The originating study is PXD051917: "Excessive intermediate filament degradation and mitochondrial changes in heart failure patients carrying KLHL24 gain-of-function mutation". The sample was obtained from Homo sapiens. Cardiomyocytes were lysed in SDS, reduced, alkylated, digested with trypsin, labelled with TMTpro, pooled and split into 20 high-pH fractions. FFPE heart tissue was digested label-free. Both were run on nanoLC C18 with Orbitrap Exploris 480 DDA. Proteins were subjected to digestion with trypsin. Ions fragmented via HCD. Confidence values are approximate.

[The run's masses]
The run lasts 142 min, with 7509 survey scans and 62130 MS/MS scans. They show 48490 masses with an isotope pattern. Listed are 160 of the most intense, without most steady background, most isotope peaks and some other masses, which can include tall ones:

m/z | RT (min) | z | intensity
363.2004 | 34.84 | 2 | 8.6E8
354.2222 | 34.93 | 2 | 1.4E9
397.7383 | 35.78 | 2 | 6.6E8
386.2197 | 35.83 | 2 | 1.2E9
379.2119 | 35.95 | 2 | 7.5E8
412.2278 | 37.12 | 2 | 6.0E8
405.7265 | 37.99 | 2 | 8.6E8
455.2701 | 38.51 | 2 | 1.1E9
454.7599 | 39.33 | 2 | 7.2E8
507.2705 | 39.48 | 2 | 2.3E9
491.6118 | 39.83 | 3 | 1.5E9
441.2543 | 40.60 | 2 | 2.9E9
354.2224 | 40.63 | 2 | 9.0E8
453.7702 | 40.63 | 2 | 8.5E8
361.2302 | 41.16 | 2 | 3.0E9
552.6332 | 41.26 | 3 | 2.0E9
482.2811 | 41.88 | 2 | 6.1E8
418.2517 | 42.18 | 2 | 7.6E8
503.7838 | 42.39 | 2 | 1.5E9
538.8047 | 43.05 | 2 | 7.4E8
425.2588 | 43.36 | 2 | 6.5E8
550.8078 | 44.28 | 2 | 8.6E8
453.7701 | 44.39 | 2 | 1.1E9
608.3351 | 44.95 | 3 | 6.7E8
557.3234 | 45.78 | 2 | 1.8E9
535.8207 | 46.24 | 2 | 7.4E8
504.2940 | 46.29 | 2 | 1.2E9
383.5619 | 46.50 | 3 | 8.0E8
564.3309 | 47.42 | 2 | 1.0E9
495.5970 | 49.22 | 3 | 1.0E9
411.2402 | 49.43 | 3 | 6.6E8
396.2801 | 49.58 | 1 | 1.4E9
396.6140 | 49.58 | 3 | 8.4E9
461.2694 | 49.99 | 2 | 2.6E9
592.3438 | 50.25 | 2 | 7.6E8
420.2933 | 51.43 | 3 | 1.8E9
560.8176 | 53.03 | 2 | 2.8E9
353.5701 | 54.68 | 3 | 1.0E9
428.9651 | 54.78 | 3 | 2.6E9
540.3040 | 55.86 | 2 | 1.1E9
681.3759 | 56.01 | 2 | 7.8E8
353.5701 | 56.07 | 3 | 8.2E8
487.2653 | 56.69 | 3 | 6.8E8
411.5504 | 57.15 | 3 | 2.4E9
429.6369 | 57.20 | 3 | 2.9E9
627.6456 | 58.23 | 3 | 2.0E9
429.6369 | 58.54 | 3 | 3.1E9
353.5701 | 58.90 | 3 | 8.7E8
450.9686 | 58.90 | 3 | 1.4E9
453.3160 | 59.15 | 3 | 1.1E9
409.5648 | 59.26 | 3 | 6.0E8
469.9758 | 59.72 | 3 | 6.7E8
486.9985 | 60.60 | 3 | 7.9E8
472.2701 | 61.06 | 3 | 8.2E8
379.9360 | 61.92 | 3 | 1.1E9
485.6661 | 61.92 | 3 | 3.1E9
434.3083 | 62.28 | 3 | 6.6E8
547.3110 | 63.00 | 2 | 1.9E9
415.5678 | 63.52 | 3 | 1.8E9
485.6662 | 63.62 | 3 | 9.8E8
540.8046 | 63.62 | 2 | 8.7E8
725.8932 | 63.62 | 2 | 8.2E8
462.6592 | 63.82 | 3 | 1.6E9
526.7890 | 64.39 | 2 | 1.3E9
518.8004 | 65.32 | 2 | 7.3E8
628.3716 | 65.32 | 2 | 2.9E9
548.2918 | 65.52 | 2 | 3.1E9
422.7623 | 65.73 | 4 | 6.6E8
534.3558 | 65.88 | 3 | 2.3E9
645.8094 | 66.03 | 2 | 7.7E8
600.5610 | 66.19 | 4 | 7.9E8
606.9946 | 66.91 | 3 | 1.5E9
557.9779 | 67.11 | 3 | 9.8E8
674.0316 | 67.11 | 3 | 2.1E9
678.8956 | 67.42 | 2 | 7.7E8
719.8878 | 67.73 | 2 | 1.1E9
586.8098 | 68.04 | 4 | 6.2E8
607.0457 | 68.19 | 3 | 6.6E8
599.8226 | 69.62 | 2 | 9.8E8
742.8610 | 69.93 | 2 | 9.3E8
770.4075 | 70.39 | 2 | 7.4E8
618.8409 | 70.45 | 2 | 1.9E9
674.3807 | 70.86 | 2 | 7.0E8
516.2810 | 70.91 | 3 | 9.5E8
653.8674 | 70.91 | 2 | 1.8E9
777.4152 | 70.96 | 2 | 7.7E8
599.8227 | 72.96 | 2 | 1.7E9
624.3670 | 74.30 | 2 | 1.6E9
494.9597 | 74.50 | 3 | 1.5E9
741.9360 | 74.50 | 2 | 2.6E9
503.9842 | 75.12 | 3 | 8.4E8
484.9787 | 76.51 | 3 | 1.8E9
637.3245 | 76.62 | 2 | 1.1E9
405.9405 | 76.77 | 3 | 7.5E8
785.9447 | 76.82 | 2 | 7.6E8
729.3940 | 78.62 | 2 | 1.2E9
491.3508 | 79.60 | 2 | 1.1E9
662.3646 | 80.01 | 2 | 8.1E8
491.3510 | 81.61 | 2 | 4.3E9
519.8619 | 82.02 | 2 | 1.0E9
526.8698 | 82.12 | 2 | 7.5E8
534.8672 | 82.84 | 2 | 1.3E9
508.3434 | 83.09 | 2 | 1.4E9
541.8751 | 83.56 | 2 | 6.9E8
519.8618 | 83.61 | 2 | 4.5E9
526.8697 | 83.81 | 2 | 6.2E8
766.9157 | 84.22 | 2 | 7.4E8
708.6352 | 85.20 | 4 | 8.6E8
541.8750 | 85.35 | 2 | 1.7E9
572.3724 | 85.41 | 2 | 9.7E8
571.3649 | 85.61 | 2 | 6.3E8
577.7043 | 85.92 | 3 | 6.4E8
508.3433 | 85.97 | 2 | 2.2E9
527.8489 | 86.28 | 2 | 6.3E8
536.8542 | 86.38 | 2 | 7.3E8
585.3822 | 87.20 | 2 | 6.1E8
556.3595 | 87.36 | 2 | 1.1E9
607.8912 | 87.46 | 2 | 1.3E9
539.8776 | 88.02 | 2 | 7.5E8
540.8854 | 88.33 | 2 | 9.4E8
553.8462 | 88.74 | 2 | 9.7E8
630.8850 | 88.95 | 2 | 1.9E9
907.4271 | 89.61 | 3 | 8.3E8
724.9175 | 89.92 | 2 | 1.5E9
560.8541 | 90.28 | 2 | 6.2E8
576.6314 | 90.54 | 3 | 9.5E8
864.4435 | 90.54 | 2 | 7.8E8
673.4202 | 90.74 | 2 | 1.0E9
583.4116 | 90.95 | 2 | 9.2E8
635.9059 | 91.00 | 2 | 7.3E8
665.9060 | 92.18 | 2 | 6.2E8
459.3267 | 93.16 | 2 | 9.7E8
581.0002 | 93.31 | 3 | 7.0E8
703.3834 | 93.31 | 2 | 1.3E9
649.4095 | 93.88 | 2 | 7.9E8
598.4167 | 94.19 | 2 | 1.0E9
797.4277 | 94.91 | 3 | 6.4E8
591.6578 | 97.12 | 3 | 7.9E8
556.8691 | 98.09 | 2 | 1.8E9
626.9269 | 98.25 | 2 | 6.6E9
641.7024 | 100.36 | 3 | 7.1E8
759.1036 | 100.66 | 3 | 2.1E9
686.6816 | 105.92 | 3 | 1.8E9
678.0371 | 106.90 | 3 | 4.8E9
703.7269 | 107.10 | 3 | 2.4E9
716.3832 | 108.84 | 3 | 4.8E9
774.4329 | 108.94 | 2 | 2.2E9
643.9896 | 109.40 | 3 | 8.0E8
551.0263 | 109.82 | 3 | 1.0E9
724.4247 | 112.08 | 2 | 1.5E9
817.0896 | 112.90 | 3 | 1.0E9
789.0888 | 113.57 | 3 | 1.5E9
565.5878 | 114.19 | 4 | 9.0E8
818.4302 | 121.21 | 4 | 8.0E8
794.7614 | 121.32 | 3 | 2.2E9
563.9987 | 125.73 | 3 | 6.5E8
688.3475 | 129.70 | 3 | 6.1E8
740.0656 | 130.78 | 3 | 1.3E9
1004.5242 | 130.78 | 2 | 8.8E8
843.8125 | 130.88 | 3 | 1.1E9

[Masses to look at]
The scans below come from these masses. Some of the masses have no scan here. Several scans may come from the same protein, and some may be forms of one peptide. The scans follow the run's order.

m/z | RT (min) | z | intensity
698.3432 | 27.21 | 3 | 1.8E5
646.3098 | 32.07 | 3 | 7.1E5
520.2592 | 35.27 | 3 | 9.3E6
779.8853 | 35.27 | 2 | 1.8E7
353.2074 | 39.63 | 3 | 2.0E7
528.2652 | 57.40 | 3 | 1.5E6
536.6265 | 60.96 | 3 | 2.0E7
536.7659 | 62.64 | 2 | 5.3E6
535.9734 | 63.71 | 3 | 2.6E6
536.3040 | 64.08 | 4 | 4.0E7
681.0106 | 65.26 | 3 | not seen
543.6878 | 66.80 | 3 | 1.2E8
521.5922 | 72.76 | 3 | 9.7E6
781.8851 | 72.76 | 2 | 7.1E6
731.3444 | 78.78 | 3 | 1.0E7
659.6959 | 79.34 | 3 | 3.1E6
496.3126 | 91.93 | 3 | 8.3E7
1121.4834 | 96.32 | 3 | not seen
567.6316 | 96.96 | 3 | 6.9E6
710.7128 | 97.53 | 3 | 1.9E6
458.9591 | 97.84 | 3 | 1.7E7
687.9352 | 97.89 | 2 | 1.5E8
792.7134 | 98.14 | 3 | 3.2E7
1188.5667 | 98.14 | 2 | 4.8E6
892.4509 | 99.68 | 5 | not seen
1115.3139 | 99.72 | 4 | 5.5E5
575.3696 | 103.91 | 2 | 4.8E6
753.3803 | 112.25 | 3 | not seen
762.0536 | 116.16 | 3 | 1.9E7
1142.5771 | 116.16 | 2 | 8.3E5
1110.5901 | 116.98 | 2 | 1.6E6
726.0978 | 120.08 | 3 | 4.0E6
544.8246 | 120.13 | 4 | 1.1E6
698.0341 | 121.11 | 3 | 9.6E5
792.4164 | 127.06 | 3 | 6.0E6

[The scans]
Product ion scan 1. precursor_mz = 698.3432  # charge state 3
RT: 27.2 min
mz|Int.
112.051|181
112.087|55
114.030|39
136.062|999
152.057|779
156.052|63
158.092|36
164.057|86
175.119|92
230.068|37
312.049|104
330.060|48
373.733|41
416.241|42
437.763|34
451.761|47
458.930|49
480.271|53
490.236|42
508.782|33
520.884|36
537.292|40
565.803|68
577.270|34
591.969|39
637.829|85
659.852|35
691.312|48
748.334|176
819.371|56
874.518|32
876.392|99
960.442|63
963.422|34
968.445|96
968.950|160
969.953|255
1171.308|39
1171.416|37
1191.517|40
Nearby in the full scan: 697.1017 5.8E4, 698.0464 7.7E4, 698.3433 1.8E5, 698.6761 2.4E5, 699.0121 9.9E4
Top candidate: (tmtpro)-RGGGAAGAGGGGSGAGGGSGGSGGR (near certain)
Protein: Kelch domain-containing protein 10 (KLHDC10, Q6PID8)
Labelled peaks:
- 112.087: immonium R-NH3
- 158.092: y1-NH3+
- 175.119: y1+
- 416.241: b7++
- 451.761: b8++
- 480.271: b9++
- 490.236: y6+
- 508.782: b10++
- 537.292: b11++
- 565.803: b12++
- 577.270: y7+
- 637.829: b14++
- 691.312: y9+
- 748.334: y10+
- 819.371: y11+
- 876.392: y12+
- 963.422: y13+
- 1191.517: y17+

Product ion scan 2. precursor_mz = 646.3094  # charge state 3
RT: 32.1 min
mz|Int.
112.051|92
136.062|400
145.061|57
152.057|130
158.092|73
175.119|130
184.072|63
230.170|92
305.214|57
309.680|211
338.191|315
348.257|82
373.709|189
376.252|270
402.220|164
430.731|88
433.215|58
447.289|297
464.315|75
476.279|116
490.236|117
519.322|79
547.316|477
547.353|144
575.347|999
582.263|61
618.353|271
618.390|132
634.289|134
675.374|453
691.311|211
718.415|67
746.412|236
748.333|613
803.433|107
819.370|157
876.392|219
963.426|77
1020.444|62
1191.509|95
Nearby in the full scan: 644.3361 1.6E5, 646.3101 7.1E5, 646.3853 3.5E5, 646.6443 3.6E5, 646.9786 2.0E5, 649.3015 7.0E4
Compared with scan 1, the neutral mass is about 156.10 Da lighter. Recurring here: scan 1's y1+, y6+, y9+, y10+, y11+, y12+, y13+ and y17+.
Top candidate: (tmtpro)-GGGAAGAGGGGSGAGGGSGGSGGR (near certain)
Protein: Kelch domain-containing protein 10 (KLHDC10, Q6PID8)
Labelled peaks:
- 145.061: int GS
- 158.092: y1-NH3+
- 175.119: y1+
- 305.214: cleaved tag
- 433.215: y5+
- 476.279: b3+
- 490.236: y6+
- 519.322: a4+
- 547.316: b4+
- 618.353: b5+
- 634.289: y8+
- 675.374: b6+
- 691.311: y9+
- 718.415: a7+
- 746.412: b7+
- 748.333: y10+
- 803.433: b8+
- 819.370: y11+
- 876.392: y12+
- 963.426: y13+
- 1020.444: y14+
- 1191.509: y17+

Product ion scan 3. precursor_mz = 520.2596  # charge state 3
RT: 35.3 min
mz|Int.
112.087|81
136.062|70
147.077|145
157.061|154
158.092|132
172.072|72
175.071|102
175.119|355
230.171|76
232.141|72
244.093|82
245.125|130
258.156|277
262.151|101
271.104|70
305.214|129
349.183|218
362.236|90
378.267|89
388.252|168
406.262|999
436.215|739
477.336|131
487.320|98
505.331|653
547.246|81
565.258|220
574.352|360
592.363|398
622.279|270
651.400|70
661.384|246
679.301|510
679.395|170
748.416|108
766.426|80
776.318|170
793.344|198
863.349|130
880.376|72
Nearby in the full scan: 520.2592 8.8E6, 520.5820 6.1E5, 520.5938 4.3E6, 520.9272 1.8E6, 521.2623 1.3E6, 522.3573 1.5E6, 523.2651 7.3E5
Top candidate: (tmtpro)-TVSSSNGGESSSR (near certain)
Protein: PEST proteolytic signal-containing nuclear protein (PCNP, Q8WW12)
Labelled peaks:
- 112.087: immonium R-NH3
- 147.077: int SS-CO
- 157.061: int SS-H2O
- 158.092: y1-NH3+
- 172.072: int NG
- 175.071: int SS
- 175.119: y1+
- 244.093: int GGE
- 245.125: y2-NH3+
- 262.151: y2+
- 305.214: cleaved tag
- 349.183: y3+
- 378.267: a1+
- 406.262: b1+
- 436.215: y4+
- 477.336: a2+
- 487.320: b2-H2O+
- 505.331: b2+
- 547.246: y5-H2O+
- 565.258: y5+
- 574.352: b3-H2O+
- 592.363: b3+
- 622.279: y6+
- 651.400: a4+
- 661.384: b4-H2O+
- 679.301: y7+
- 679.395: b4+
- 748.416: b5-H2O+
- 766.426: b5+
- 776.318: y8-NH3+
- 793.344: y8+
- 863.349: y9-NH3+
- 880.376: y9+

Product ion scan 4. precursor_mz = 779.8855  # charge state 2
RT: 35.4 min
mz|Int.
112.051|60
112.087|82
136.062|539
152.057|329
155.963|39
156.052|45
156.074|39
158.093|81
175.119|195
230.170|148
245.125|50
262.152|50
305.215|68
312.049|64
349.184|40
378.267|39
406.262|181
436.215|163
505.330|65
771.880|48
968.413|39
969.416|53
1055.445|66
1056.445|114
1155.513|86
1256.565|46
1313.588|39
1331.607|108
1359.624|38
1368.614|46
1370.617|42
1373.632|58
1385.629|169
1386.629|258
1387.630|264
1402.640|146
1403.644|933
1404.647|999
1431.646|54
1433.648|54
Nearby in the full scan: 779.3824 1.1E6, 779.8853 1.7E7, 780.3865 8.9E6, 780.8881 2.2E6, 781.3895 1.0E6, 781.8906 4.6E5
Same neutral mass as scan 3, at another charge and at about the same time. Recurring here: scan 3's b1+, b2+, y1+, y2+, y3+ and y4+.
Top candidate: (tmtpro)-TVSSSNGGESSSR (very likely)
Protein: PEST proteolytic signal-containing nuclear protein (PCNP, Q8WW12)
Labelled peaks:
- 112.087: immonium R-NH3
- 158.093: y1-NH3+
- 175.119: y1+
- 245.125: y2-NH3+
- 262.152: y2+
- 305.215: cleaved tag
- 349.184: y3+
- 378.267: a1+
- 406.262: b1+
- 436.215: y4+
- 505.330: b2+

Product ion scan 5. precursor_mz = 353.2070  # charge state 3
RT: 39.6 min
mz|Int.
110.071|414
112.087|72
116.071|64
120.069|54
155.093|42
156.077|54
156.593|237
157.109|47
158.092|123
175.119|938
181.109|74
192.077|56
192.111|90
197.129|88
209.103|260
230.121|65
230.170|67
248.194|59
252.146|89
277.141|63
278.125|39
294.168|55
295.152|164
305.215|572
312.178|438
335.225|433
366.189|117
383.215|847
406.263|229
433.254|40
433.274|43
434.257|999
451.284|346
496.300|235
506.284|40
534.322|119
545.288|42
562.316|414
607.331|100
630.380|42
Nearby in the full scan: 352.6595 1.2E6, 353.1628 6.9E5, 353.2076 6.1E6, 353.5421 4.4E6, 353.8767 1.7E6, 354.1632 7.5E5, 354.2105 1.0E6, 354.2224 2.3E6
Top candidate: (tmtpro)-ELAGAHR (likely)
Protein: BRCA2 and CDKN1A-interacting protein (BCCIP, Q9P287), if the peptide is right
Labelled peaks:
- 110.071: immonium H
- 112.087: immonium R-NH3
- 156.593: y2++
- 157.109: y1-H2O+
- 158.092: y1-NH3+
- 175.119: y1+
- 181.109: int AH-CO
- 192.111: y3++
- 209.103: int AH
- 294.168: y2-H2O+
- 295.152: y2-NH3+
- 305.215: cleaved tag
- 312.178: y2+
- 366.189: y3-NH3+
- 383.215: y3+
- 406.263: a1+
- 434.257: b1+
- 607.331: y6-NH3+

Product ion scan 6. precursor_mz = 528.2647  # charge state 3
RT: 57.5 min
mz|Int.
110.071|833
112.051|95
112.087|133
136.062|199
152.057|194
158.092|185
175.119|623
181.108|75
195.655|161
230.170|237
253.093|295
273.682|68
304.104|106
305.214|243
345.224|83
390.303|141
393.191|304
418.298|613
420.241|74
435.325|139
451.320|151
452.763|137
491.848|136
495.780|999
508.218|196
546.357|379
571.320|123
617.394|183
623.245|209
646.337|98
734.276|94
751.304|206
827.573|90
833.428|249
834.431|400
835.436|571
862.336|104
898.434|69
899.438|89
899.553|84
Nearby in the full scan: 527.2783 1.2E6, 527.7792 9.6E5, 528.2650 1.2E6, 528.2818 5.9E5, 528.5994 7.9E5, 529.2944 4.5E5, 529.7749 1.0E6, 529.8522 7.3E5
Top candidate: (tmtpro)-IQASQQDDSMR (near certain)
Protein: Lipolysis-stimulated lipoprotein receptor (LSR, Q86X29)
Labelled peaks:
- 112.087: immonium R-NH3
- 158.092: y1-NH3+
- 175.119: y1+
- 305.214: cleaved tag
- 390.303: a1+
- 393.191: y3+
- 418.298: b1+
- 508.218: y4+
- 546.357: b2+
- 617.394: b3+
- 623.245: y5+
- 734.276: y6-NH3+
- 751.304: y6+
- 862.336: y7-NH3+

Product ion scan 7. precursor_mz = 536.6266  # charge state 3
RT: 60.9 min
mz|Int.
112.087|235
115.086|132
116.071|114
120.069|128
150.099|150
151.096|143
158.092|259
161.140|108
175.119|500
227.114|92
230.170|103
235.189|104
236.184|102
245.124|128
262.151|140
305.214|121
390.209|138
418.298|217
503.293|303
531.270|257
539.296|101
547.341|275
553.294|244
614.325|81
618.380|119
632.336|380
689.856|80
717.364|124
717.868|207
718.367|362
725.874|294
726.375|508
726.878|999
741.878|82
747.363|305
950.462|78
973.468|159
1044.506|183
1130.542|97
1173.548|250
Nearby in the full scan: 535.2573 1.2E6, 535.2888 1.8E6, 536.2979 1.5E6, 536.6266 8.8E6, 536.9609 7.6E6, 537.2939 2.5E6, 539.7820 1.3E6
Top candidate: (tmtpro)-LEASRDELQSR (near certain)
Protein: TBC1 domain family member 4 (TBC1D4, O60343)
Labelled peaks:
- 112.087: immonium R-NH3
- 158.092: y1-NH3+
- 175.119: y1+
- 245.124: y2-NH3+
- 262.151: y2+
- 305.214: cleaved tag
- 390.209: y3+
- 418.298: b1+
- 503.293: y4+
- 531.270: y9++
- 547.341: b2+
- 553.294: b7++
- 614.325: y5-H2O+
- 618.380: b3+
- 632.336: y5+
- 747.363: y6+
- 973.468: y8-NH3+
- 1044.506: y9-NH3+
- 1173.548: y10-NH3+

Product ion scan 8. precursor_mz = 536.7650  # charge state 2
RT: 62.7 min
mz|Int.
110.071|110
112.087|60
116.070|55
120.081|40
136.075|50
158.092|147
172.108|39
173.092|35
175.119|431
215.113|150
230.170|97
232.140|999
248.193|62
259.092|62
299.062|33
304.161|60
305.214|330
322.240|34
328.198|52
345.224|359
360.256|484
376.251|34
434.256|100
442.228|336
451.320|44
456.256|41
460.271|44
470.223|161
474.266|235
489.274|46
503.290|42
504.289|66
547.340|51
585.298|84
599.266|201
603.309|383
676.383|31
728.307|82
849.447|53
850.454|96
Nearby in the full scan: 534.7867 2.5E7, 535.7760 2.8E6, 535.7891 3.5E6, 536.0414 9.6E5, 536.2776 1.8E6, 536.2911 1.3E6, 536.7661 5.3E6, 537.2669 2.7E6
Top candidate: none found

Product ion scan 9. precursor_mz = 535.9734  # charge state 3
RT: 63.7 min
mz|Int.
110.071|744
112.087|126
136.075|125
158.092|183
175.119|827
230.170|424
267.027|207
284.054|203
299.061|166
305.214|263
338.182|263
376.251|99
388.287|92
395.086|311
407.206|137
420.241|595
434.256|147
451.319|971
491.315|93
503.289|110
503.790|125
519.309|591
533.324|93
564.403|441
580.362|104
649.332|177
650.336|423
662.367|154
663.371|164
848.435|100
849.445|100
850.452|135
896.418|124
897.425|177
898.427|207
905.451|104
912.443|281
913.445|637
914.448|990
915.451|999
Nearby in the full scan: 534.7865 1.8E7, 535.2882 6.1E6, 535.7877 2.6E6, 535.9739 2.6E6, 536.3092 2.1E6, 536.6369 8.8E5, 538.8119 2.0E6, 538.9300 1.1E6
Top candidate: (tmtpro)-AVEEDGHLK(tmtpro) (near certain)
Protein: Ubiquitin carboxyl-terminal hydrolase 36 (USP36, Q9P275)
Labelled peaks:
- 110.071: immonium H
- 305.214: cleaved tag
- 376.251: b1+
- 451.319: y1+
- 564.403: y2+
- 848.435: b5+
- 849.445: b5+ isotope
- 905.451: b6+

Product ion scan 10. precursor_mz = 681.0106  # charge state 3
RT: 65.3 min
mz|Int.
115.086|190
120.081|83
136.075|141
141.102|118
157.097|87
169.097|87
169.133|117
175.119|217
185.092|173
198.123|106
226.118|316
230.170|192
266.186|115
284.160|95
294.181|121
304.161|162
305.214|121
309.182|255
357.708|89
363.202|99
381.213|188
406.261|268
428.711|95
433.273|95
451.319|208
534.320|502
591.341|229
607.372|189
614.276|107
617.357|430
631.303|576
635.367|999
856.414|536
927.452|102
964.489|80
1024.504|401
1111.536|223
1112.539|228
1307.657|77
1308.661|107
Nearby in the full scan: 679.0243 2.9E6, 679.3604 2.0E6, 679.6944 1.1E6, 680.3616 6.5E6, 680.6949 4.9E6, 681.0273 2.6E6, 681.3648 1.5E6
Top candidate: (tmtpro)-QIESSDYDSSSSK(tmtpro) (very likely)
Protein: Inhibitor of growth protein 4 (ING4, Q9UNL4)
Labelled peaks:
- 136.075: immonium Y
- 305.214: cleaved tag
- 433.273: b1+
- 451.319: y1+
- 607.372: y3-H2O+
- 631.303: y9-H2O++
- 964.489: b6+

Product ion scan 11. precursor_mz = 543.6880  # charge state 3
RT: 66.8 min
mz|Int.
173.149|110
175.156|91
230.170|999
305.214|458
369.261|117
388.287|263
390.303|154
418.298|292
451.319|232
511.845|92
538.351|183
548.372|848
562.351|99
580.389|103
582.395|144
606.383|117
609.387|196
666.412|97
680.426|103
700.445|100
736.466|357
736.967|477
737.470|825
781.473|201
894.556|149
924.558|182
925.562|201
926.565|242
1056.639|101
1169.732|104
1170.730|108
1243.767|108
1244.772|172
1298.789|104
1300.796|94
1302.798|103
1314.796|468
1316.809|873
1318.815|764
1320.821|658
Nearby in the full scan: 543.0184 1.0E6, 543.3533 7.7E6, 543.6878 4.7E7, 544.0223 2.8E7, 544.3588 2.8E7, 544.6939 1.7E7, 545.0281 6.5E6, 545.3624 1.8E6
Top candidate: (tmtpro)-LGSSK(tmtpro)PK(tmtpro) (near certain)
Protein: PEST proteolytic signal-containing nuclear protein (PCNP, Q8WW12)
Labelled peaks:
- 305.214: cleaved tag
- 390.303: a1+
- 418.298: b1+
- 451.319: y1+
- 548.372: y2+
- 562.351: b3+
- 606.383: y6++

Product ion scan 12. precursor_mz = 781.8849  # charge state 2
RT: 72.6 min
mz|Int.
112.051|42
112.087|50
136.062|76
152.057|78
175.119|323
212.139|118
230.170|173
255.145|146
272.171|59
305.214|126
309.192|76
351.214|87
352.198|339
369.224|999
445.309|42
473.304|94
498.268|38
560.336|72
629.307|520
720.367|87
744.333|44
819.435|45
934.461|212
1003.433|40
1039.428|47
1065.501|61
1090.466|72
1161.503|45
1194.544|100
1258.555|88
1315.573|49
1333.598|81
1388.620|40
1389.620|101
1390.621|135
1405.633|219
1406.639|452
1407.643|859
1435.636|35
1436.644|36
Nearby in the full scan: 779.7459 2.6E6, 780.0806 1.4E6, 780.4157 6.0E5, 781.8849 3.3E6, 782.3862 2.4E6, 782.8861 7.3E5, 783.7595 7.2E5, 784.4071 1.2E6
Top candidate: (tmtpro)-PASC(cam)VDMEPPR (near certain)
Protein: Sushi repeat-containing protein SRPX (SRPX, P78539)
Labelled peaks:
- 112.087: immonium R-NH3
- 175.119: y1+
- 255.145: y2-NH3+
- 272.171: y2+
- 305.214: cleaved tag
- 351.214: y3-H2O+
- 352.198: y3-NH3+
- 369.224: y3+
- 445.309: a2+
- 473.304: b2+
- 498.268: y4+
- 560.336: b3+
- 629.307: y5+
- 720.367: b4+
- 744.333: y6+
- 819.435: b5+
- 934.461: b6+
- 1003.433: y8+
- 1065.501: b7+
- 1090.466: y9+
- 1161.503: y10+
- 1194.544: b8+

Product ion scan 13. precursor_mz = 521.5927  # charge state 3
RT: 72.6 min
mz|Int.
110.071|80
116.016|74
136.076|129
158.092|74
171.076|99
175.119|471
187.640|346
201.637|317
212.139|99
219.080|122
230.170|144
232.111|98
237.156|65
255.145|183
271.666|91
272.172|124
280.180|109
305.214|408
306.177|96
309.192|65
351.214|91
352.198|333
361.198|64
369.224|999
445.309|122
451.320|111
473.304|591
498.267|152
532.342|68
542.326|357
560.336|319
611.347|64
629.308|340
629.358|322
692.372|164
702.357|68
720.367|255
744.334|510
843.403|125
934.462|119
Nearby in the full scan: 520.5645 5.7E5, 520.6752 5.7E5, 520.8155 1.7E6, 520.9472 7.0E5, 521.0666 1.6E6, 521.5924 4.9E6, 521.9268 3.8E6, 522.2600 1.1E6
The same neutral mass as scan 12, at another charge and at about the same time. The peaks in common include that scan's b4+, b6+, y1+, y2+, y3+, y4+, y5+ and y6+.
Top candidate: (tmtpro)-PASC(cam)VDMEPPR (near certain)
Protein: Sushi repeat-containing protein SRPX (SRPX, P78539)
Labelled peaks:
- 158.092: y1-NH3+
- 175.119: y1+
- 255.145: y2-NH3+
- 272.172: y2+
- 305.214: cleaved tag
- 351.214: y3-H2O+
- 352.198: y3-NH3+
- 369.224: y3+
- 445.309: a2+
- 473.304: b2+
- 498.267: y4+
- 532.342: a3+
- 542.326: b3-H2O+
- 560.336: b3+
- 629.308: y5+
- 692.372: a4+
- 702.357: b4-H2O+
- 720.367: b4+
- 744.334: y6+
- 843.403: y7+
- 934.462: b6+

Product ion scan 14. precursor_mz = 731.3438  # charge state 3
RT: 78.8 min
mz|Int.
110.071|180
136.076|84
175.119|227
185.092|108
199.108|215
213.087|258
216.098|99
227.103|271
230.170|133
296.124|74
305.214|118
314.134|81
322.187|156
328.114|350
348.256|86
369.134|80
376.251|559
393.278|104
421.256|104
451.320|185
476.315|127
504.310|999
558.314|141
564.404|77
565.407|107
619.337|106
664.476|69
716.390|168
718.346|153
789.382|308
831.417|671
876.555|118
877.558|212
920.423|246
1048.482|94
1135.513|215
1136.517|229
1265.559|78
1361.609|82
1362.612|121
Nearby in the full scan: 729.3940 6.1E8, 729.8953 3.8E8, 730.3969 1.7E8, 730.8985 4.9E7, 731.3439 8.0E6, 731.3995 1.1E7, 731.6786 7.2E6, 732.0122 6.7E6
Top candidate: (tmtpro)-AQPDDPESQMAC(cam)HVFR (near certain)
Protein: TBC1 domain family member 4 (TBC1D4, O60343)
Labelled peaks:
- 110.071: immonium H
- 175.119: y1+
- 185.092: int PD-CO
- 199.108: int PE-CO
- 213.087: int PD
- 216.098: int SQ
- 227.103: int PE
- 296.124: int PES-H2O
- 305.214: cleaved tag
- 314.134: int PES
- 322.187: y2+
- 328.114: int PDD
- 348.256: a1+
- 369.134: int AC(cam)H
- 376.251: b1+
- 421.256: y3+
- 476.315: a2+
- 504.310: b2+
- 558.314: y4+
- 716.390: b4+
- 718.346: y5+
- 789.382: y6+
- 831.417: b5+
- 920.423: y7+
- 1048.482: y8+
- 1135.513: y9+
- 1136.517: y9+ isotope
- 1361.609: y11+
- 1362.612: y11+ isotope

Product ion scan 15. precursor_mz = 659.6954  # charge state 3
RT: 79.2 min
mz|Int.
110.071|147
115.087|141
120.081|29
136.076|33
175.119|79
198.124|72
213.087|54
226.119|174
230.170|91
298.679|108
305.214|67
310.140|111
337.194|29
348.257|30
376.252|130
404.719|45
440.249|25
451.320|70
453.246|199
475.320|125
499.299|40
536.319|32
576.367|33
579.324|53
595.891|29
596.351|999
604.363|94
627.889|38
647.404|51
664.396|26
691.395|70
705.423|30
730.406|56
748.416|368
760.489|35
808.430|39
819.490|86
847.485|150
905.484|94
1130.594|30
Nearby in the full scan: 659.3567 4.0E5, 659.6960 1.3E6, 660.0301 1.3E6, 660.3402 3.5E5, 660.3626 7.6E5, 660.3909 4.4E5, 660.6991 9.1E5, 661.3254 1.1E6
Top candidate: (tmtpro)-AVESGVPQPPDPPVQR (near certain)
Protein: BRCA2 and CDKN1A-interacting protein (BCCIP, Q9P287)
Labelled peaks:
- 175.119: y1+
- 198.124: int PQ-CO
- 213.087: int PD
- 226.119: int PQ
- 298.679: y5++
- 305.214: cleaved tag
- 310.140: int PPD
- 348.257: a1+
- 376.252: b1+
- 404.719: y7++
- 453.246: y8++
- 475.320: b2+
- 499.299: y4+
- 576.367: a3+
- 579.324: y5-NH3+
- 596.351: y5+
- 604.363: b3+
- 691.395: b4+
- 730.406: b5-H2O+
- 748.416: b5+
- 808.430: y7+
- 819.490: a6+
- 847.485: b6+
- 905.484: y8+
- 1130.594: y10+

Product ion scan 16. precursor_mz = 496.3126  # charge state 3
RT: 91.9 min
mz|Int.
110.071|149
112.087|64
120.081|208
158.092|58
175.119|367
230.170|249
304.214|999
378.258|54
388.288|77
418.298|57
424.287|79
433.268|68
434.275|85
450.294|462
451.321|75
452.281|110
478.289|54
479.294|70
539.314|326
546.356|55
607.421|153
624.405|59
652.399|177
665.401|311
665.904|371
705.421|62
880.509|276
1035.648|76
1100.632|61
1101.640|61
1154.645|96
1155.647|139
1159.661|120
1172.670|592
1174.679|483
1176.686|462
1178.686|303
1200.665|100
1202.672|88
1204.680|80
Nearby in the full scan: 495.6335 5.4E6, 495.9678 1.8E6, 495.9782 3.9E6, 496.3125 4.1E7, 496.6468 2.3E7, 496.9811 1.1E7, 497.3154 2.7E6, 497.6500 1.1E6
Top candidate: (tmtpro)-FSILDK(tmtpro)R (near certain)
Protein: Inactive serine protease 35 (PRSS35, Q8N3Z0)
Labelled peaks:
- 112.087: immonium R-NH3
- 120.081: immonium F
- 158.092: y1-NH3+
- 175.119: y1+
- 304.214: y2++
- 424.287: a1+
- 452.281: b1+
- 539.314: b2+
- 607.421: y2+
- 624.405: a3+
- 652.399: b3+
- 705.421: y3-NH3+
- 880.509: b5+
- 1035.648: y6+

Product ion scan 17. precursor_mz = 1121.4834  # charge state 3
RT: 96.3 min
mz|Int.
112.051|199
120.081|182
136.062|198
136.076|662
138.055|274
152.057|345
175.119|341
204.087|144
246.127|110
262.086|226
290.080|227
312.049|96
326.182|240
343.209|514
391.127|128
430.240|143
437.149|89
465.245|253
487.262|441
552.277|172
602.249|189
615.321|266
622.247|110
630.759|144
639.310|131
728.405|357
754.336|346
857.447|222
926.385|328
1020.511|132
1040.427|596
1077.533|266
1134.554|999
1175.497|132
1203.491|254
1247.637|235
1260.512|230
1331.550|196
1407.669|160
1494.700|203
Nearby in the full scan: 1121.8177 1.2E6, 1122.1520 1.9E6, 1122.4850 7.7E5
Top candidate: (tmtpro)-C(cam)SSDGDNYGATC(cam)EFSC(cam)IGGYELQGSPAR (near certain)
Protein: Sushi repeat-containing protein SRPX (SRPX, P78539)
Labelled peaks:
- 120.081: immonium F
- 136.076: immonium Y
- 175.119: y1+
- 262.086: int TC(cam)
- 290.080: int C(cam)E
- 326.182: y3-NH3+
- 343.209: y3+
- 391.127: int TC(cam)E
- 430.240: y4+
- 437.149: int C(cam)EF
- 465.245: b1+
- 487.262: y5+
- 552.277: b2+
- 615.321: y6+
- 639.310: b3+
- 728.405: y7+
- 754.336: b4+
- 857.447: y8+
- 926.385: b6+
- 1020.511: y9+
- 1040.427: b7+
- 1077.533: y10+
- 1134.554: y11+
- 1175.497: a8+
- 1203.491: b8+
- 1247.637: y12+
- 1260.512: b9+
- 1331.550: b10+
- 1407.669: y13+
- 1494.700: y14+

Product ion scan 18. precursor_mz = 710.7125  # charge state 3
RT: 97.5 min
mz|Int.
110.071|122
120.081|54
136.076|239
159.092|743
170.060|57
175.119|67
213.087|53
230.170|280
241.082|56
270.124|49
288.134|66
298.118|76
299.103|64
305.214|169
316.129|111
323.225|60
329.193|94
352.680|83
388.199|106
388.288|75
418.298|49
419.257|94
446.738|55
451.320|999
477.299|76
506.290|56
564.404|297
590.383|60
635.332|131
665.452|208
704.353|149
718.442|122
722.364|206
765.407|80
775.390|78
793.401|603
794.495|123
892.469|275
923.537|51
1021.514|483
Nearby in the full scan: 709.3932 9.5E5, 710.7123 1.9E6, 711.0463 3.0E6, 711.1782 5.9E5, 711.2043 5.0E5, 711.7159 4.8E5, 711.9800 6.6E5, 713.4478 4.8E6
Top candidate: (tmtpro)-NSESAVEWEETLK(tmtpro) (near certain)
Protein: Transmembrane protein 242 (TMEM242, Q9NWH2)
Labelled peaks:
- 159.092: immonium W
- 288.134: int EW-CO
- 298.118: int EW-H2O
- 305.214: cleaved tag
- 316.129: int EW
- 419.257: b1+
- 451.320: y1+
- 506.290: b2+
- 564.404: y2+
- 635.332: b3+
- 665.452: y3+
- 704.353: b4-H2O+
- 722.364: b4+
- 765.407: a5+
- 775.390: b5-H2O+
- 793.401: b5+
- 794.495: y4+
- 892.469: b6+
- 923.537: y5+
- 1021.514: b7+

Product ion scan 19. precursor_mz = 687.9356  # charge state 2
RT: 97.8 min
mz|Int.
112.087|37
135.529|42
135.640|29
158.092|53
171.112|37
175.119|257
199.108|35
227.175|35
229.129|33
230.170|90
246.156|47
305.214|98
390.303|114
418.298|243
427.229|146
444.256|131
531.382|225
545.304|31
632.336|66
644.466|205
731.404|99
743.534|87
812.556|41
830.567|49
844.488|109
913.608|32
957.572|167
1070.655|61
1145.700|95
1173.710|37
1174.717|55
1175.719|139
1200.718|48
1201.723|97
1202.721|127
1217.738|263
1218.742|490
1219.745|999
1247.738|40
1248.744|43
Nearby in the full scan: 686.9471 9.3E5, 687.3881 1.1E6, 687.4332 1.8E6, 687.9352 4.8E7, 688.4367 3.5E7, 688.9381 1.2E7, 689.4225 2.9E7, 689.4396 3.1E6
Top candidate: (tmtpro)-LLIVSTPTAR (near certain)
Protein: Sushi repeat-containing protein SRPX (SRPX, P78539)
Labelled peaks:
- 112.087: immonium R-NH3
- 158.092: y1-NH3+
- 171.112: int TP-CO
- 175.119: y1+
- 199.108: int TP
- 227.175: int LI
- 229.129: y2-NH3+
- 246.156: y2+
- 305.214: cleaved tag
- 390.303: a1+
- 418.298: b1+
- 427.229: y4-NH3+
- 444.256: y4+
- 531.382: b2+
- 545.304: y5+
- 632.336: y6+
- 644.466: b3+
- 731.404: y7+
- 743.534: b4+
- 812.556: b5-H2O+
- 830.567: b5+
- 844.488: y8+
- 913.608: b6-H2O+
- 957.572: y9+

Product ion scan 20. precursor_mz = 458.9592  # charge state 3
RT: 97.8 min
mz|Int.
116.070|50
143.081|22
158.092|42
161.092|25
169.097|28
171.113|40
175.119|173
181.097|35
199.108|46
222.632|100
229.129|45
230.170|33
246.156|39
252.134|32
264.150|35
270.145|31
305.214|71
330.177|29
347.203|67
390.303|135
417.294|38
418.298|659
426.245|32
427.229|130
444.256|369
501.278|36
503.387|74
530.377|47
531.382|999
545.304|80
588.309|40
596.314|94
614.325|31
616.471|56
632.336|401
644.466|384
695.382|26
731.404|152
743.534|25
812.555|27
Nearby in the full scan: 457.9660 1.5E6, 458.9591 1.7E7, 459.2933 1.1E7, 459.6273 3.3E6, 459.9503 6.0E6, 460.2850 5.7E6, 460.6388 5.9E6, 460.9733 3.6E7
The same neutral mass as scan 19, in a different charge state and at about the same time. The peaks in common include scan 19's b3+, b4+, y1+, y2+, y4+, y5+, y6+ and y7+.
Top candidate: (tmtpro)-LLIVSTPTAR (near certain)
Protein: Sushi repeat-containing protein SRPX (SRPX, P78539)
Labelled peaks:
- 158.092: y1-NH3+
- 171.113: int TP-CO
- 175.119: y1+
- 181.097: int TP-H2O
- 199.108: int TP
- 222.632: y4++
- 229.129: y2-NH3+
- 246.156: y2+
- 252.134: int PTA-H2O
- 264.150: y5-H2O++
- 270.145: int PTA
- 305.214: cleaved tag
- 330.177: y3-NH3+
- 347.203: y3+
- 390.303: a1+
- 418.298: b1+
- 426.245: y4-H2O+
- 427.229: y4-NH3+
- 444.256: y4+
- 503.387: a2+
- 531.382: b2+
- 545.304: y5+
- 614.325: y6-H2O+
- 616.471: a3+
- 632.336: y6+
- 644.466: b3+
- 731.404: y7+
- 743.534: b4+
- 812.555: b5-H2O+

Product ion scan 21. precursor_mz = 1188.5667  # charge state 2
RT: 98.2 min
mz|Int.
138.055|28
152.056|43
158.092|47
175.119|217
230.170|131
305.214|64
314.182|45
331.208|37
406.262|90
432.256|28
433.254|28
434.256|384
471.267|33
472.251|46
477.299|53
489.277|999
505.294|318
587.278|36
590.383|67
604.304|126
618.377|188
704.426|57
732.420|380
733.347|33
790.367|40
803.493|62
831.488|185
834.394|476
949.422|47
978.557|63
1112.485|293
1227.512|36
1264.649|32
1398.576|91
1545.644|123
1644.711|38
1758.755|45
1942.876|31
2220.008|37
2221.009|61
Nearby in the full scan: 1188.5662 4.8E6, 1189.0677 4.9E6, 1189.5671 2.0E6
Top candidate: (tmtpro)-EALNVFGNDYDTEDGTGVR (near certain)
Protein: UDP-glucose 4-epimerase (GALE, Q14376)
Labelled peaks:
- 158.092: y1-NH3+
- 175.119: y1+
- 305.214: cleaved tag
- 314.182: y3-NH3+
- 331.208: y3+
- 406.262: a1+
- 432.256: y4+
- 434.256: b1+
- 471.267: y5-H2O+
- 472.251: y5-NH3+
- 477.299: a2+
- 489.277: y5+
- 505.294: b2+
- 587.278: y6-NH3+
- 590.383: a3+
- 604.304: y6+
- 618.377: b3+
- 704.426: a4+
- 732.420: b4+
- 733.347: y7+
- 803.493: a5+
- 831.488: b5+
- 834.394: y8+
- 949.422: y9+
- 978.557: b6+
- 1112.485: y10+
- 1227.512: y11+
- 1264.649: b9+
- 1398.576: y13+
- 1545.644: y14+
- 1644.711: y15+
- 1758.755: y16+
- 1942.876: y18+

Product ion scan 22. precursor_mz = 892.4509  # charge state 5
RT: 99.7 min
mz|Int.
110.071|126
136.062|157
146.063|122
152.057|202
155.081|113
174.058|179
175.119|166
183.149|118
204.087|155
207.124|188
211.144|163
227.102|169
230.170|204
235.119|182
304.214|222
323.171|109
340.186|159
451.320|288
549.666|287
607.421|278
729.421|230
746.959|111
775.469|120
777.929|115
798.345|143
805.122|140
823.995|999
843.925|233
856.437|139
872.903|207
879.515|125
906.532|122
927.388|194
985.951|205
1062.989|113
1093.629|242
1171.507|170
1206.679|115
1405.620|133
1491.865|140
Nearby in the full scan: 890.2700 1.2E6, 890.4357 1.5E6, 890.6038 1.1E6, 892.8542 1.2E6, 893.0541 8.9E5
Top candidate: (ac)-MEPPSC(cam)IQDEPFPHPLEPEPGVSAQPGPGK(tmtpro)PSDK(tmtpro)R (very likely)
Protein: TBC1 domain family member 4 (TBC1D4, O60343)
Labelled peaks:
- 110.071: immonium H
- 146.063: a1+
- 155.081: int PG
- 174.058: b1+
- 175.119: y1+
- 183.149: int PL-CO
- 207.124: int PH-CO
- 211.144: int PL
- 227.102: int EP
- 235.119: int PH
- 304.214: y2++
- 340.186: int PLE
- 549.666: y10+++
- 607.421: y2+
- 729.421: y16+++
- 746.959: y8++
- 775.469: y9++
- 823.995: y10++
- 879.515: y11-NH3++
- 906.532: y5+
- 1093.629: y16++
- 1206.679: y18++

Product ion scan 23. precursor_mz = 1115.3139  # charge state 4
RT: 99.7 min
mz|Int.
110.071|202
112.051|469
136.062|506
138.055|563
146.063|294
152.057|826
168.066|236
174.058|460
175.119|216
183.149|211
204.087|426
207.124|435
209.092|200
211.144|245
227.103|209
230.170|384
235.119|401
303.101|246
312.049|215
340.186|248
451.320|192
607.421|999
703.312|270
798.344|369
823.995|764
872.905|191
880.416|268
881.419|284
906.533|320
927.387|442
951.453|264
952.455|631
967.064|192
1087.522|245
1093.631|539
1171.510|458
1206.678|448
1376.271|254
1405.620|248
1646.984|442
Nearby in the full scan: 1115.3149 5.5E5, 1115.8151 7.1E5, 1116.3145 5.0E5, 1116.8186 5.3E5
Same neutral mass as scan 22, in a different charge state and at about the same time. Shared peaks include scan 22's b1+, y1+, y2+, y5+, y10++, y16++ and y18++.
Top candidate: (ac)-MEPPSC(cam)IQDEPFPHPLEPEPGVSAQPGPGK(tmtpro)PSDK(tmtpro)R (very likely)
Protein: TBC1 domain family member 4 (TBC1D4, O60343)
Labelled peaks:
- 110.071: immonium H
- 146.063: a1+
- 174.058: b1+
- 175.119: y1+
- 303.101: b2+
- 340.186: int PLE
- 607.421: y2+
- 823.995: y10++
- 906.533: y5+
- 967.064: y13++
- 1093.631: y16++
- 1206.678: y18++
- 1376.271: y21++
- 1646.984: y10+

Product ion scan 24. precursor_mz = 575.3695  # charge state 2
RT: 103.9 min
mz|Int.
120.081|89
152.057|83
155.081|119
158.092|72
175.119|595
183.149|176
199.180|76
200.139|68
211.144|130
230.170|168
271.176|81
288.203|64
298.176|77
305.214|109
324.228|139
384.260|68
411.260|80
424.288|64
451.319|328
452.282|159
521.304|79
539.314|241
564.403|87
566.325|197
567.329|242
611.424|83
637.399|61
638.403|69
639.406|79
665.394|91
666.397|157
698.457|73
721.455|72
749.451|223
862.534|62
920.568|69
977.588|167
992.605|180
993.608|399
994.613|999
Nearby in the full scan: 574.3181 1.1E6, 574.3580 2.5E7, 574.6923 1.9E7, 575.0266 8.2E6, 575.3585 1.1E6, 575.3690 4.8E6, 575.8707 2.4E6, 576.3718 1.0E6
Top candidate: (tmtpro)-FSPILIR (near certain)
Protein: Vacuolar protein sorting-associated protein 18 homolog (VPS18, Q9P253)
Labelled peaks:
- 120.081: immonium F
- 158.092: y1-NH3+
- 175.119: y1+
- 271.176: y2-NH3+
- 288.203: y2+
- 298.176: int SPI
- 305.214: cleaved tag
- 324.228: int PIL
- 384.260: y3-NH3+
- 411.260: int SPIL
- 424.288: a1+
- 452.282: b1+
- 521.304: b2-H2O+
- 539.314: b2+
- 611.424: y5+
- 698.457: y6+
- 721.455: a4+
- 749.451: b4+
- 862.534: b5+

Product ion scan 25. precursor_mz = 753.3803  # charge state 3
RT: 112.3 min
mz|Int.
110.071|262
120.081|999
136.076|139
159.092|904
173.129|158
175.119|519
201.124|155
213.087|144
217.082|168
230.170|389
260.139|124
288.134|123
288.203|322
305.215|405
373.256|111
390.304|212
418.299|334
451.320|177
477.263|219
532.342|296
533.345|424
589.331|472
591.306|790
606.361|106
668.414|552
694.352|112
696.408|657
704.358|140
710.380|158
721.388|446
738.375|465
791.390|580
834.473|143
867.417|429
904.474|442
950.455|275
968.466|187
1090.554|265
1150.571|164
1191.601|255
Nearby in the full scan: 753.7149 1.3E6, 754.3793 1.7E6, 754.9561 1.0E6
Top candidate: (tmtpro)-GDNFETVTWLSDSEVVR (near certain)
Protein: Acyl-coenzyme A thioesterase MBLAC2 (MBLAC2, Q68D91)
Labelled peaks:
- 120.081: immonium F
- 159.092: immonium W
- 173.129: int TV-CO
- 175.119: y1+
- 201.124: int TV
- 217.082: int SE
- 260.139: int TW-CO
- 288.134: int TW
- 305.215: cleaved tag
- 373.256: y3+
- 477.263: b2+
- 589.331: y5+
- 591.306: b3+
- 704.358: y6+
- 710.380: a4+
- 738.375: b4+
- 791.390: y7+
- 867.417: b5+
- 904.474: y8+
- 950.455: b6-H2O+
- 968.466: b6+
- 1090.554: y9+
- 1150.571: b8-H2O+
- 1191.601: y10+

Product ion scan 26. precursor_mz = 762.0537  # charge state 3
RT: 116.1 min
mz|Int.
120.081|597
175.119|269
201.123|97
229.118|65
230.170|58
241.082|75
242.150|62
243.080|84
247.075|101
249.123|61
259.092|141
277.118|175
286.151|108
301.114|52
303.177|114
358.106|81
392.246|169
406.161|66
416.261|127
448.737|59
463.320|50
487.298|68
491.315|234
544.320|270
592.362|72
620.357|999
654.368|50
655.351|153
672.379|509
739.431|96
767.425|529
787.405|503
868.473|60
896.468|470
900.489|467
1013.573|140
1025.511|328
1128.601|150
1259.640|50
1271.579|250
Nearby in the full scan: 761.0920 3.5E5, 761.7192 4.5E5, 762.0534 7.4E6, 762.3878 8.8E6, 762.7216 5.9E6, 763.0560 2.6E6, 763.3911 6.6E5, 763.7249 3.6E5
Top candidate: (tmtpro)-SVEFEEMDILDQGALQR (near certain)
Protein: UDP-glucose 4-epimerase (GALE, Q14376)
Labelled peaks:
- 120.081: immonium F
- 175.119: y1+
- 201.123: int VE-CO
- 229.118: int VE
- 241.082: int EE-H2O
- 242.150: int LQ
- 247.075: int MD
- 249.123: int EF-CO
- 259.092: int EE
- 277.118: int EF
- 286.151: y2-NH3+
- 301.114: int DQG
- 303.177: y2+
- 392.246: b1+
- 406.161: int EFE
- 416.261: y3+
- 463.320: a2+
- 487.298: y4+
- 491.315: b2+
- 544.320: y5+
- 592.362: a3+
- 620.357: b3+
- 655.351: y6-NH3+
- 672.379: y6+
- 739.431: a4+
- 767.425: b4+
- 787.405: y7+
- 868.473: a5+
- 896.468: b5+
- 900.489: y8+
- 1013.573: y9+
- 1025.511: b6+
- 1128.601: y10+
- 1259.640: y11+
- 1271.579: b8+

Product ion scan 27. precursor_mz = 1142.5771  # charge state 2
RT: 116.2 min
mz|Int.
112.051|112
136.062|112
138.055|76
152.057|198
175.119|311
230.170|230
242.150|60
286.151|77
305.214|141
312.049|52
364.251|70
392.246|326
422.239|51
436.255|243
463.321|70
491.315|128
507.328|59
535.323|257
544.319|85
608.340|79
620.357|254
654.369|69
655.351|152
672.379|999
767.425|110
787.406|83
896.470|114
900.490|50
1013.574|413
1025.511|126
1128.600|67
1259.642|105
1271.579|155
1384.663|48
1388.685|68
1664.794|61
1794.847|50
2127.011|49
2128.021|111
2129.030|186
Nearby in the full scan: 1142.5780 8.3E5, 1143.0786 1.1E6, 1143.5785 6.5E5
Same neutral mass as scan 26, at another charge and at about the same time. The peaks in common include that scan's y1+, y5+, y6+, y7+, y8+, y9+, y10+ and y11+.
Top candidate: (tmtpro)-SVEFEEMDILDQGALQR (near certain)
Protein: UDP-glucose 4-epimerase (GALE, Q14376)
Labelled peaks:
- 175.119: y1+
- 242.150: int LQ
- 286.151: y2-NH3+
- 305.214: cleaved tag
- 364.251: a1+
- 392.246: b1+
- 463.321: a2+
- 491.315: b2+
- 544.319: y5+
- 620.357: b3+
- 655.351: y6-NH3+
- 672.379: y6+
- 767.425: b4+
- 787.406: y7+
- 896.470: b5+
- 900.490: y8+
- 1013.574: y9+
- 1025.511: b6+
- 1128.600: y10+
- 1259.642: y11+
- 1271.579: b8+
- 1384.663: b9+
- 1388.685: y12+
- 1664.794: y14+

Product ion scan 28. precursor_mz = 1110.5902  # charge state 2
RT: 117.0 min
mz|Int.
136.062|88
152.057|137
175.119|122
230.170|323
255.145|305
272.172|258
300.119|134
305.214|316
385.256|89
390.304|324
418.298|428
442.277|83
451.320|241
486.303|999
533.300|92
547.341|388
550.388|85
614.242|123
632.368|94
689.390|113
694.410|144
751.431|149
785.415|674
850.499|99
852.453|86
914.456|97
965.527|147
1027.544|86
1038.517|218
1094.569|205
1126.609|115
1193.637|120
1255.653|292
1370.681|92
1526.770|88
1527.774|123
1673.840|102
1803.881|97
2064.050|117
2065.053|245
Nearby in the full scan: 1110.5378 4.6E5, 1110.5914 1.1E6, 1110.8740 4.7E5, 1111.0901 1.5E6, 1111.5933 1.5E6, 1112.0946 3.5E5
Top candidate: (tmtpro)-IEFGVDEVIEPSDTLPR (near certain)
Protein: Ubiquitin carboxyl-terminal hydrolase 10 (USP10, Q14694)
Labelled peaks:
- 175.119: y1+
- 255.145: y2-NH3+
- 272.172: y2+
- 300.119: int PSD
- 305.214: cleaved tag
- 385.256: y3+
- 390.304: a1+
- 418.298: b1+
- 486.303: y4+
- 547.341: b2+
- 694.410: b3+
- 751.431: b4+
- 785.415: y7+
- 850.499: b5+
- 914.456: y8+
- 965.527: b6+
- 1027.544: y9+
- 1094.569: b7+
- 1126.609: y10+
- 1193.637: b8+
- 1255.653: y11+
- 1370.681: y12+
- 1526.770: y14+
- 1527.774: y14+ isotope
- 1673.840: y15+

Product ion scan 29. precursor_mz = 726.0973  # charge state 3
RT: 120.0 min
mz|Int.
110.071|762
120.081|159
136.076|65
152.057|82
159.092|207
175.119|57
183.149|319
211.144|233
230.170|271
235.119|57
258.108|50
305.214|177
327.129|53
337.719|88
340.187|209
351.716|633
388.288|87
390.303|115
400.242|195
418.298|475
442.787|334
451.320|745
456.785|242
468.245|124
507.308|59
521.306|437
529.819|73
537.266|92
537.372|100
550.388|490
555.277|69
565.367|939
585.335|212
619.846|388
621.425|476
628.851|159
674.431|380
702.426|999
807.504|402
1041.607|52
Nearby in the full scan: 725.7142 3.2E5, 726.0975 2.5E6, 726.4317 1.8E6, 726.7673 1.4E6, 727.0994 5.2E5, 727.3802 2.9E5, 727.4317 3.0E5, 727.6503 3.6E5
Top candidate: (tmtpro)-LFHPLEQSIWAVK(tmtpro) (near certain)
Protein: Oxysterol-binding protein-related protein 8 (OSBPL8, Q9BZF1)
Labelled peaks:
- 110.071: immonium H
- 120.081: immonium F
- 159.092: immonium W
- 183.149: int PL-CO
- 211.144: int PL
- 235.119: int HP
- 258.108: int EQ
- 305.214: cleaved tag
- 340.187: int PLE
- 351.716: b3++
- 390.303: a1+
- 400.242: b4++
- 418.298: b1+
- 451.320: y1+
- 456.785: b5++
- 468.245: int PLEQ
- 521.306: b6++
- 537.372: a2+
- 550.388: y2+
- 555.277: int PLEQS
- 565.367: b2+
- 585.335: b7++
- 619.846: b8-H2O++
- 621.425: y3+
- 628.851: b8++
- 674.431: a3+
- 702.426: b3+
- 807.504: y4+
- 1041.607: b6+

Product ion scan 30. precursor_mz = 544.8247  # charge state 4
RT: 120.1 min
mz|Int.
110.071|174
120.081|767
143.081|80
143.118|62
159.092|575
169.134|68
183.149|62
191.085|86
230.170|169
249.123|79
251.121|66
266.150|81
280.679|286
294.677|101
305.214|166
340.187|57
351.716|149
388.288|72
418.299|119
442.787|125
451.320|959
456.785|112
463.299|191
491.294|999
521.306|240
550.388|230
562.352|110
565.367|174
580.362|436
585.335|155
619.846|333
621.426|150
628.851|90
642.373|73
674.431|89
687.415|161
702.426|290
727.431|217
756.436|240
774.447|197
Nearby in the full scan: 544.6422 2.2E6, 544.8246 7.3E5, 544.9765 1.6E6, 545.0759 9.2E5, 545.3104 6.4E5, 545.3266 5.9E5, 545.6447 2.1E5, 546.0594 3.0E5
Same neutral mass as scan 29, at another charge and at about the same time. Shared peaks include that scan's b3++, b5++, b6++, b7++, b8++, y1+, y2+ and y3+.
Top candidate: (tmtpro)-LFHPLEQSIWAVK(tmtpro) (near certain)
Protein: Oxysterol-binding protein-related protein 8 (OSBPL8, Q9BZF1)
Labelled peaks:
- 110.071: immonium H
- 120.081: immonium F
- 159.092: immonium W
- 305.214: cleaved tag
- 340.187: int PLE
- 351.716: b3++
- 418.299: b1+
- 451.320: y1+
- 456.785: b5++
- 521.306: b6++
- 550.388: y2+
- 565.367: b2+
- 585.335: b7++
- 619.846: b8-H2O++
- 621.426: y3+
- 628.851: b8++
- 674.431: a3+
- 702.426: b3+

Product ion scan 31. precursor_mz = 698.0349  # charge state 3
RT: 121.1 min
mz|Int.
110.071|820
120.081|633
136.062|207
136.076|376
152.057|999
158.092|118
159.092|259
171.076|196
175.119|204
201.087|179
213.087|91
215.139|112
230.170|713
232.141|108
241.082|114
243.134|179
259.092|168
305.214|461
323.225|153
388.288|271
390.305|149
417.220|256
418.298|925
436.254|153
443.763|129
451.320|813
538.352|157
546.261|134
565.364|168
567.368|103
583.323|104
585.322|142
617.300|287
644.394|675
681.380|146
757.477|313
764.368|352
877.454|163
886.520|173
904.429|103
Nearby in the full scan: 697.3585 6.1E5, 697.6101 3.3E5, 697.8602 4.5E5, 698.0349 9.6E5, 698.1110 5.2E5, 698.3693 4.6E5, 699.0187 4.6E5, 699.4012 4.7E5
Top candidate: (tmtpro)-IPELEEAELFAEGQGR (near certain)
Protein: Piezo-type mechanosensitive ion channel component 1 (PIEZO1, Q92508)
Labelled peaks:
- 120.081: immonium F
- 158.092: y1-NH3+
- 175.119: y1+
- 232.141: y2+
- 305.214: cleaved tag
- 390.305: a1+
- 417.220: y4+
- 418.298: b1+
- 546.261: y5+
- 617.300: y6+
- 644.394: b3+
- 757.477: b4+
- 764.368: y7+
- 877.454: y8+
- 886.520: b5+

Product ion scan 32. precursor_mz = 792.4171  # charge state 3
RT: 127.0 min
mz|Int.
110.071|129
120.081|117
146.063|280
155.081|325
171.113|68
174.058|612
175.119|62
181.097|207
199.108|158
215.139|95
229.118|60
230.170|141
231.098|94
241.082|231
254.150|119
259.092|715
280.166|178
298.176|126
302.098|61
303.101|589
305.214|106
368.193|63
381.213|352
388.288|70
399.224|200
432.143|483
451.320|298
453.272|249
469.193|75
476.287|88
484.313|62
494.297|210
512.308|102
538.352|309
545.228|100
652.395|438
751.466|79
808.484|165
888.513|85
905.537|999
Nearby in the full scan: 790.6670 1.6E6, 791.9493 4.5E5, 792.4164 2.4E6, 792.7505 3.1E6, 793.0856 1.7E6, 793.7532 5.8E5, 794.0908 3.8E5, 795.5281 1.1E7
Top candidate: (ac)-MEELDGEPTVTLIPGVNSK(tmtpro) (near certain)
Protein: Nuclear pore complex protein Nup85 (NUP85, Q9BW27)
Labelled peaks:
- 146.063: a1+
- 155.081: int PG
- 171.113: int PT-CO
- 174.058: b1+
- 181.097: int PT-H2O
- 199.108: int PT
- 215.139: int TL
- 229.118: int LD
- 231.098: int EE-CO
- 241.082: int EE-H2O
- 254.150: int PGV
- 259.092: int EE
- 280.166: int PTV-H2O
- 298.176: int PTV
- 302.098: int DGE
- 303.101: b2+
- 305.214: cleaved tag
- 368.193: int PGVN
- 399.224: int PTVT
- 432.143: b3+
- 451.320: y1+
- 453.272: y6++
- 512.308: int PTVTL
- 538.352: y2+
- 545.228: b4+
- 652.395: y3+
- 751.466: y4+
- 808.484: y5+
- 888.513: y6-NH3+
- 905.537: y6+

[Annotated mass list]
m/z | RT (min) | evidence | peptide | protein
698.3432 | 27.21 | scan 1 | (tmtpro)-RGGGAAGAGGGGSGAGGGSGGSGGR | KLHDC10
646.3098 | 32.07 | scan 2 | (tmtpro)-GGGAAGAGGGGSGAGGGSGGSGGR | KLHDC10
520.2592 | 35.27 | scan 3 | (tmtpro)-TVSSSNGGESSSR | PCNP
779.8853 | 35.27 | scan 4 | (tmtpro)-TVSSSNGGESSSR | PCNP
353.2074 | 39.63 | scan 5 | (tmtpro)-ELAGAHR (uncertain) | BCCIP, if the peptide is right
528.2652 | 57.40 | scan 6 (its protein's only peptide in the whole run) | (tmtpro)-IQASQQDDSMR | LSR (rests on one peptide)
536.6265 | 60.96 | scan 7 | (tmtpro)-LEASRDELQSR | TBC1D4
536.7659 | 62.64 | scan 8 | unknown | -
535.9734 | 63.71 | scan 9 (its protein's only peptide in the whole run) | (tmtpro)-AVEEDGHLK(tmtpro) | USP36 (rests on one peptide)
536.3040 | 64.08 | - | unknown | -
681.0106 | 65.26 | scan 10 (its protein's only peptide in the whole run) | (tmtpro)-QIESSDYDSSSSK(tmtpro) | ING4 (rests on one peptide)
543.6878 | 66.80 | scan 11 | (tmtpro)-LGSSK(tmtpro)PK(tmtpro) | PCNP
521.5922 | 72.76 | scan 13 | (tmtpro)-PASC(cam)VDMEPPR | SRPX
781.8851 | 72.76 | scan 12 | (tmtpro)-PASC(cam)VDMEPPR | SRPX
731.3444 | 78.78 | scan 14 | (tmtpro)-AQPDDPESQMAC(cam)HVFR | TBC1D4
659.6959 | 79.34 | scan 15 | (tmtpro)-AVESGVPQPPDPPVQR | BCCIP
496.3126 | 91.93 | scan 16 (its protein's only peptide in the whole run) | (tmtpro)-FSILDK(tmtpro)R | PRSS35 (rests on one peptide)
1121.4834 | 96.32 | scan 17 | (tmtpro)-C(cam)SSDGDNYGATC(cam)EFSC(cam)IGGYELQGSPAR | SRPX
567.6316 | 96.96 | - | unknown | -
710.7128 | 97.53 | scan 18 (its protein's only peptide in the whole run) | (tmtpro)-NSESAVEWEETLK(tmtpro) | TMEM242 (rests on one peptide)
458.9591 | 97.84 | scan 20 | (tmtpro)-LLIVSTPTAR | SRPX
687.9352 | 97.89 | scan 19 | (tmtpro)-LLIVSTPTAR | SRPX
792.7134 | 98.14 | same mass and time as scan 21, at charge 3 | (tmtpro)-EALNVFGNDYDTEDGTGVR | GALE
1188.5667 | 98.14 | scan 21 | (tmtpro)-EALNVFGNDYDTEDGTGVR | GALE
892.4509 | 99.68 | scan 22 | (ac)-MEPPSC(cam)IQDEPFPHPLEPEPGVSAQPGPGK(tmtpro)PSDK(tmtpro)R | TBC1D4
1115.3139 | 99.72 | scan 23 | (ac)-MEPPSC(cam)IQDEPFPHPLEPEPGVSAQPGPGK(tmtpro)PSDK(tmtpro)R | TBC1D4
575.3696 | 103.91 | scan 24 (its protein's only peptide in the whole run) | (tmtpro)-FSPILIR | VPS18 (rests on one peptide)
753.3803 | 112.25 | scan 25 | (tmtpro)-GDNFETVTWLSDSEVVR | MBLAC2
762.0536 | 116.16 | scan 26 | (tmtpro)-SVEFEEMDILDQGALQR | GALE
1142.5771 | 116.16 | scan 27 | (tmtpro)-SVEFEEMDILDQGALQR | GALE
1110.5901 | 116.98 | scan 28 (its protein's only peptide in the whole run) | (tmtpro)-IEFGVDEVIEPSDTLPR | USP10 (rests on one peptide)
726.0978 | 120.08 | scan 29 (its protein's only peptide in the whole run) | (tmtpro)-LFHPLEQSIWAVK(tmtpro) | OSBPL8 (rests on one peptide)
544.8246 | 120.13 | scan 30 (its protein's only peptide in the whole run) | (tmtpro)-LFHPLEQSIWAVK(tmtpro) | OSBPL8 (rests on one peptide)
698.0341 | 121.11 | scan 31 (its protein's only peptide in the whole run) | (tmtpro)-IPELEEAELFAEGQGR | PIEZO1 (rests on one peptide)
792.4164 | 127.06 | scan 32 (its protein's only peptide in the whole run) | (ac)-MEELDGEPTVTLIPGVNSK(tmtpro) | NUP85 (rests on one peptide)

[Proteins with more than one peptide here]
- Scans 1 and 2: 2 peptides of Kelch domain-containing protein 10 (KLHDC10, Q6PID8). These scans cover residues 13-37 of its 442 residues.
- Scans 3, 4 and 11: 2 peptides of PEST proteolytic signal-containing nuclear protein (PCNP, Q8WW12). These scans cover residues 35-47 and 90-96 of its 178 residues.
- Scans 7, 14, 22 and 23: 3 peptides of TBC1 domain family member 4 (TBC1D4, O60343). These scans cover residues 1-35, 145-160 and 863-873 of its 1298 residues.
- Scans 12, 13, 17, 19 and 20: 3 peptides of Sushi repeat-containing protein SRPX (SRPX, P78539). These scans cover residues 171-181, 275-302 and 342-351 of its 464 residues.
- Scans 21, 26 and 27: 2 peptides of UDP-glucose 4-epimerase (GALE, Q14376). These scans cover residues 59-75 and 221-239 of its 348 residues.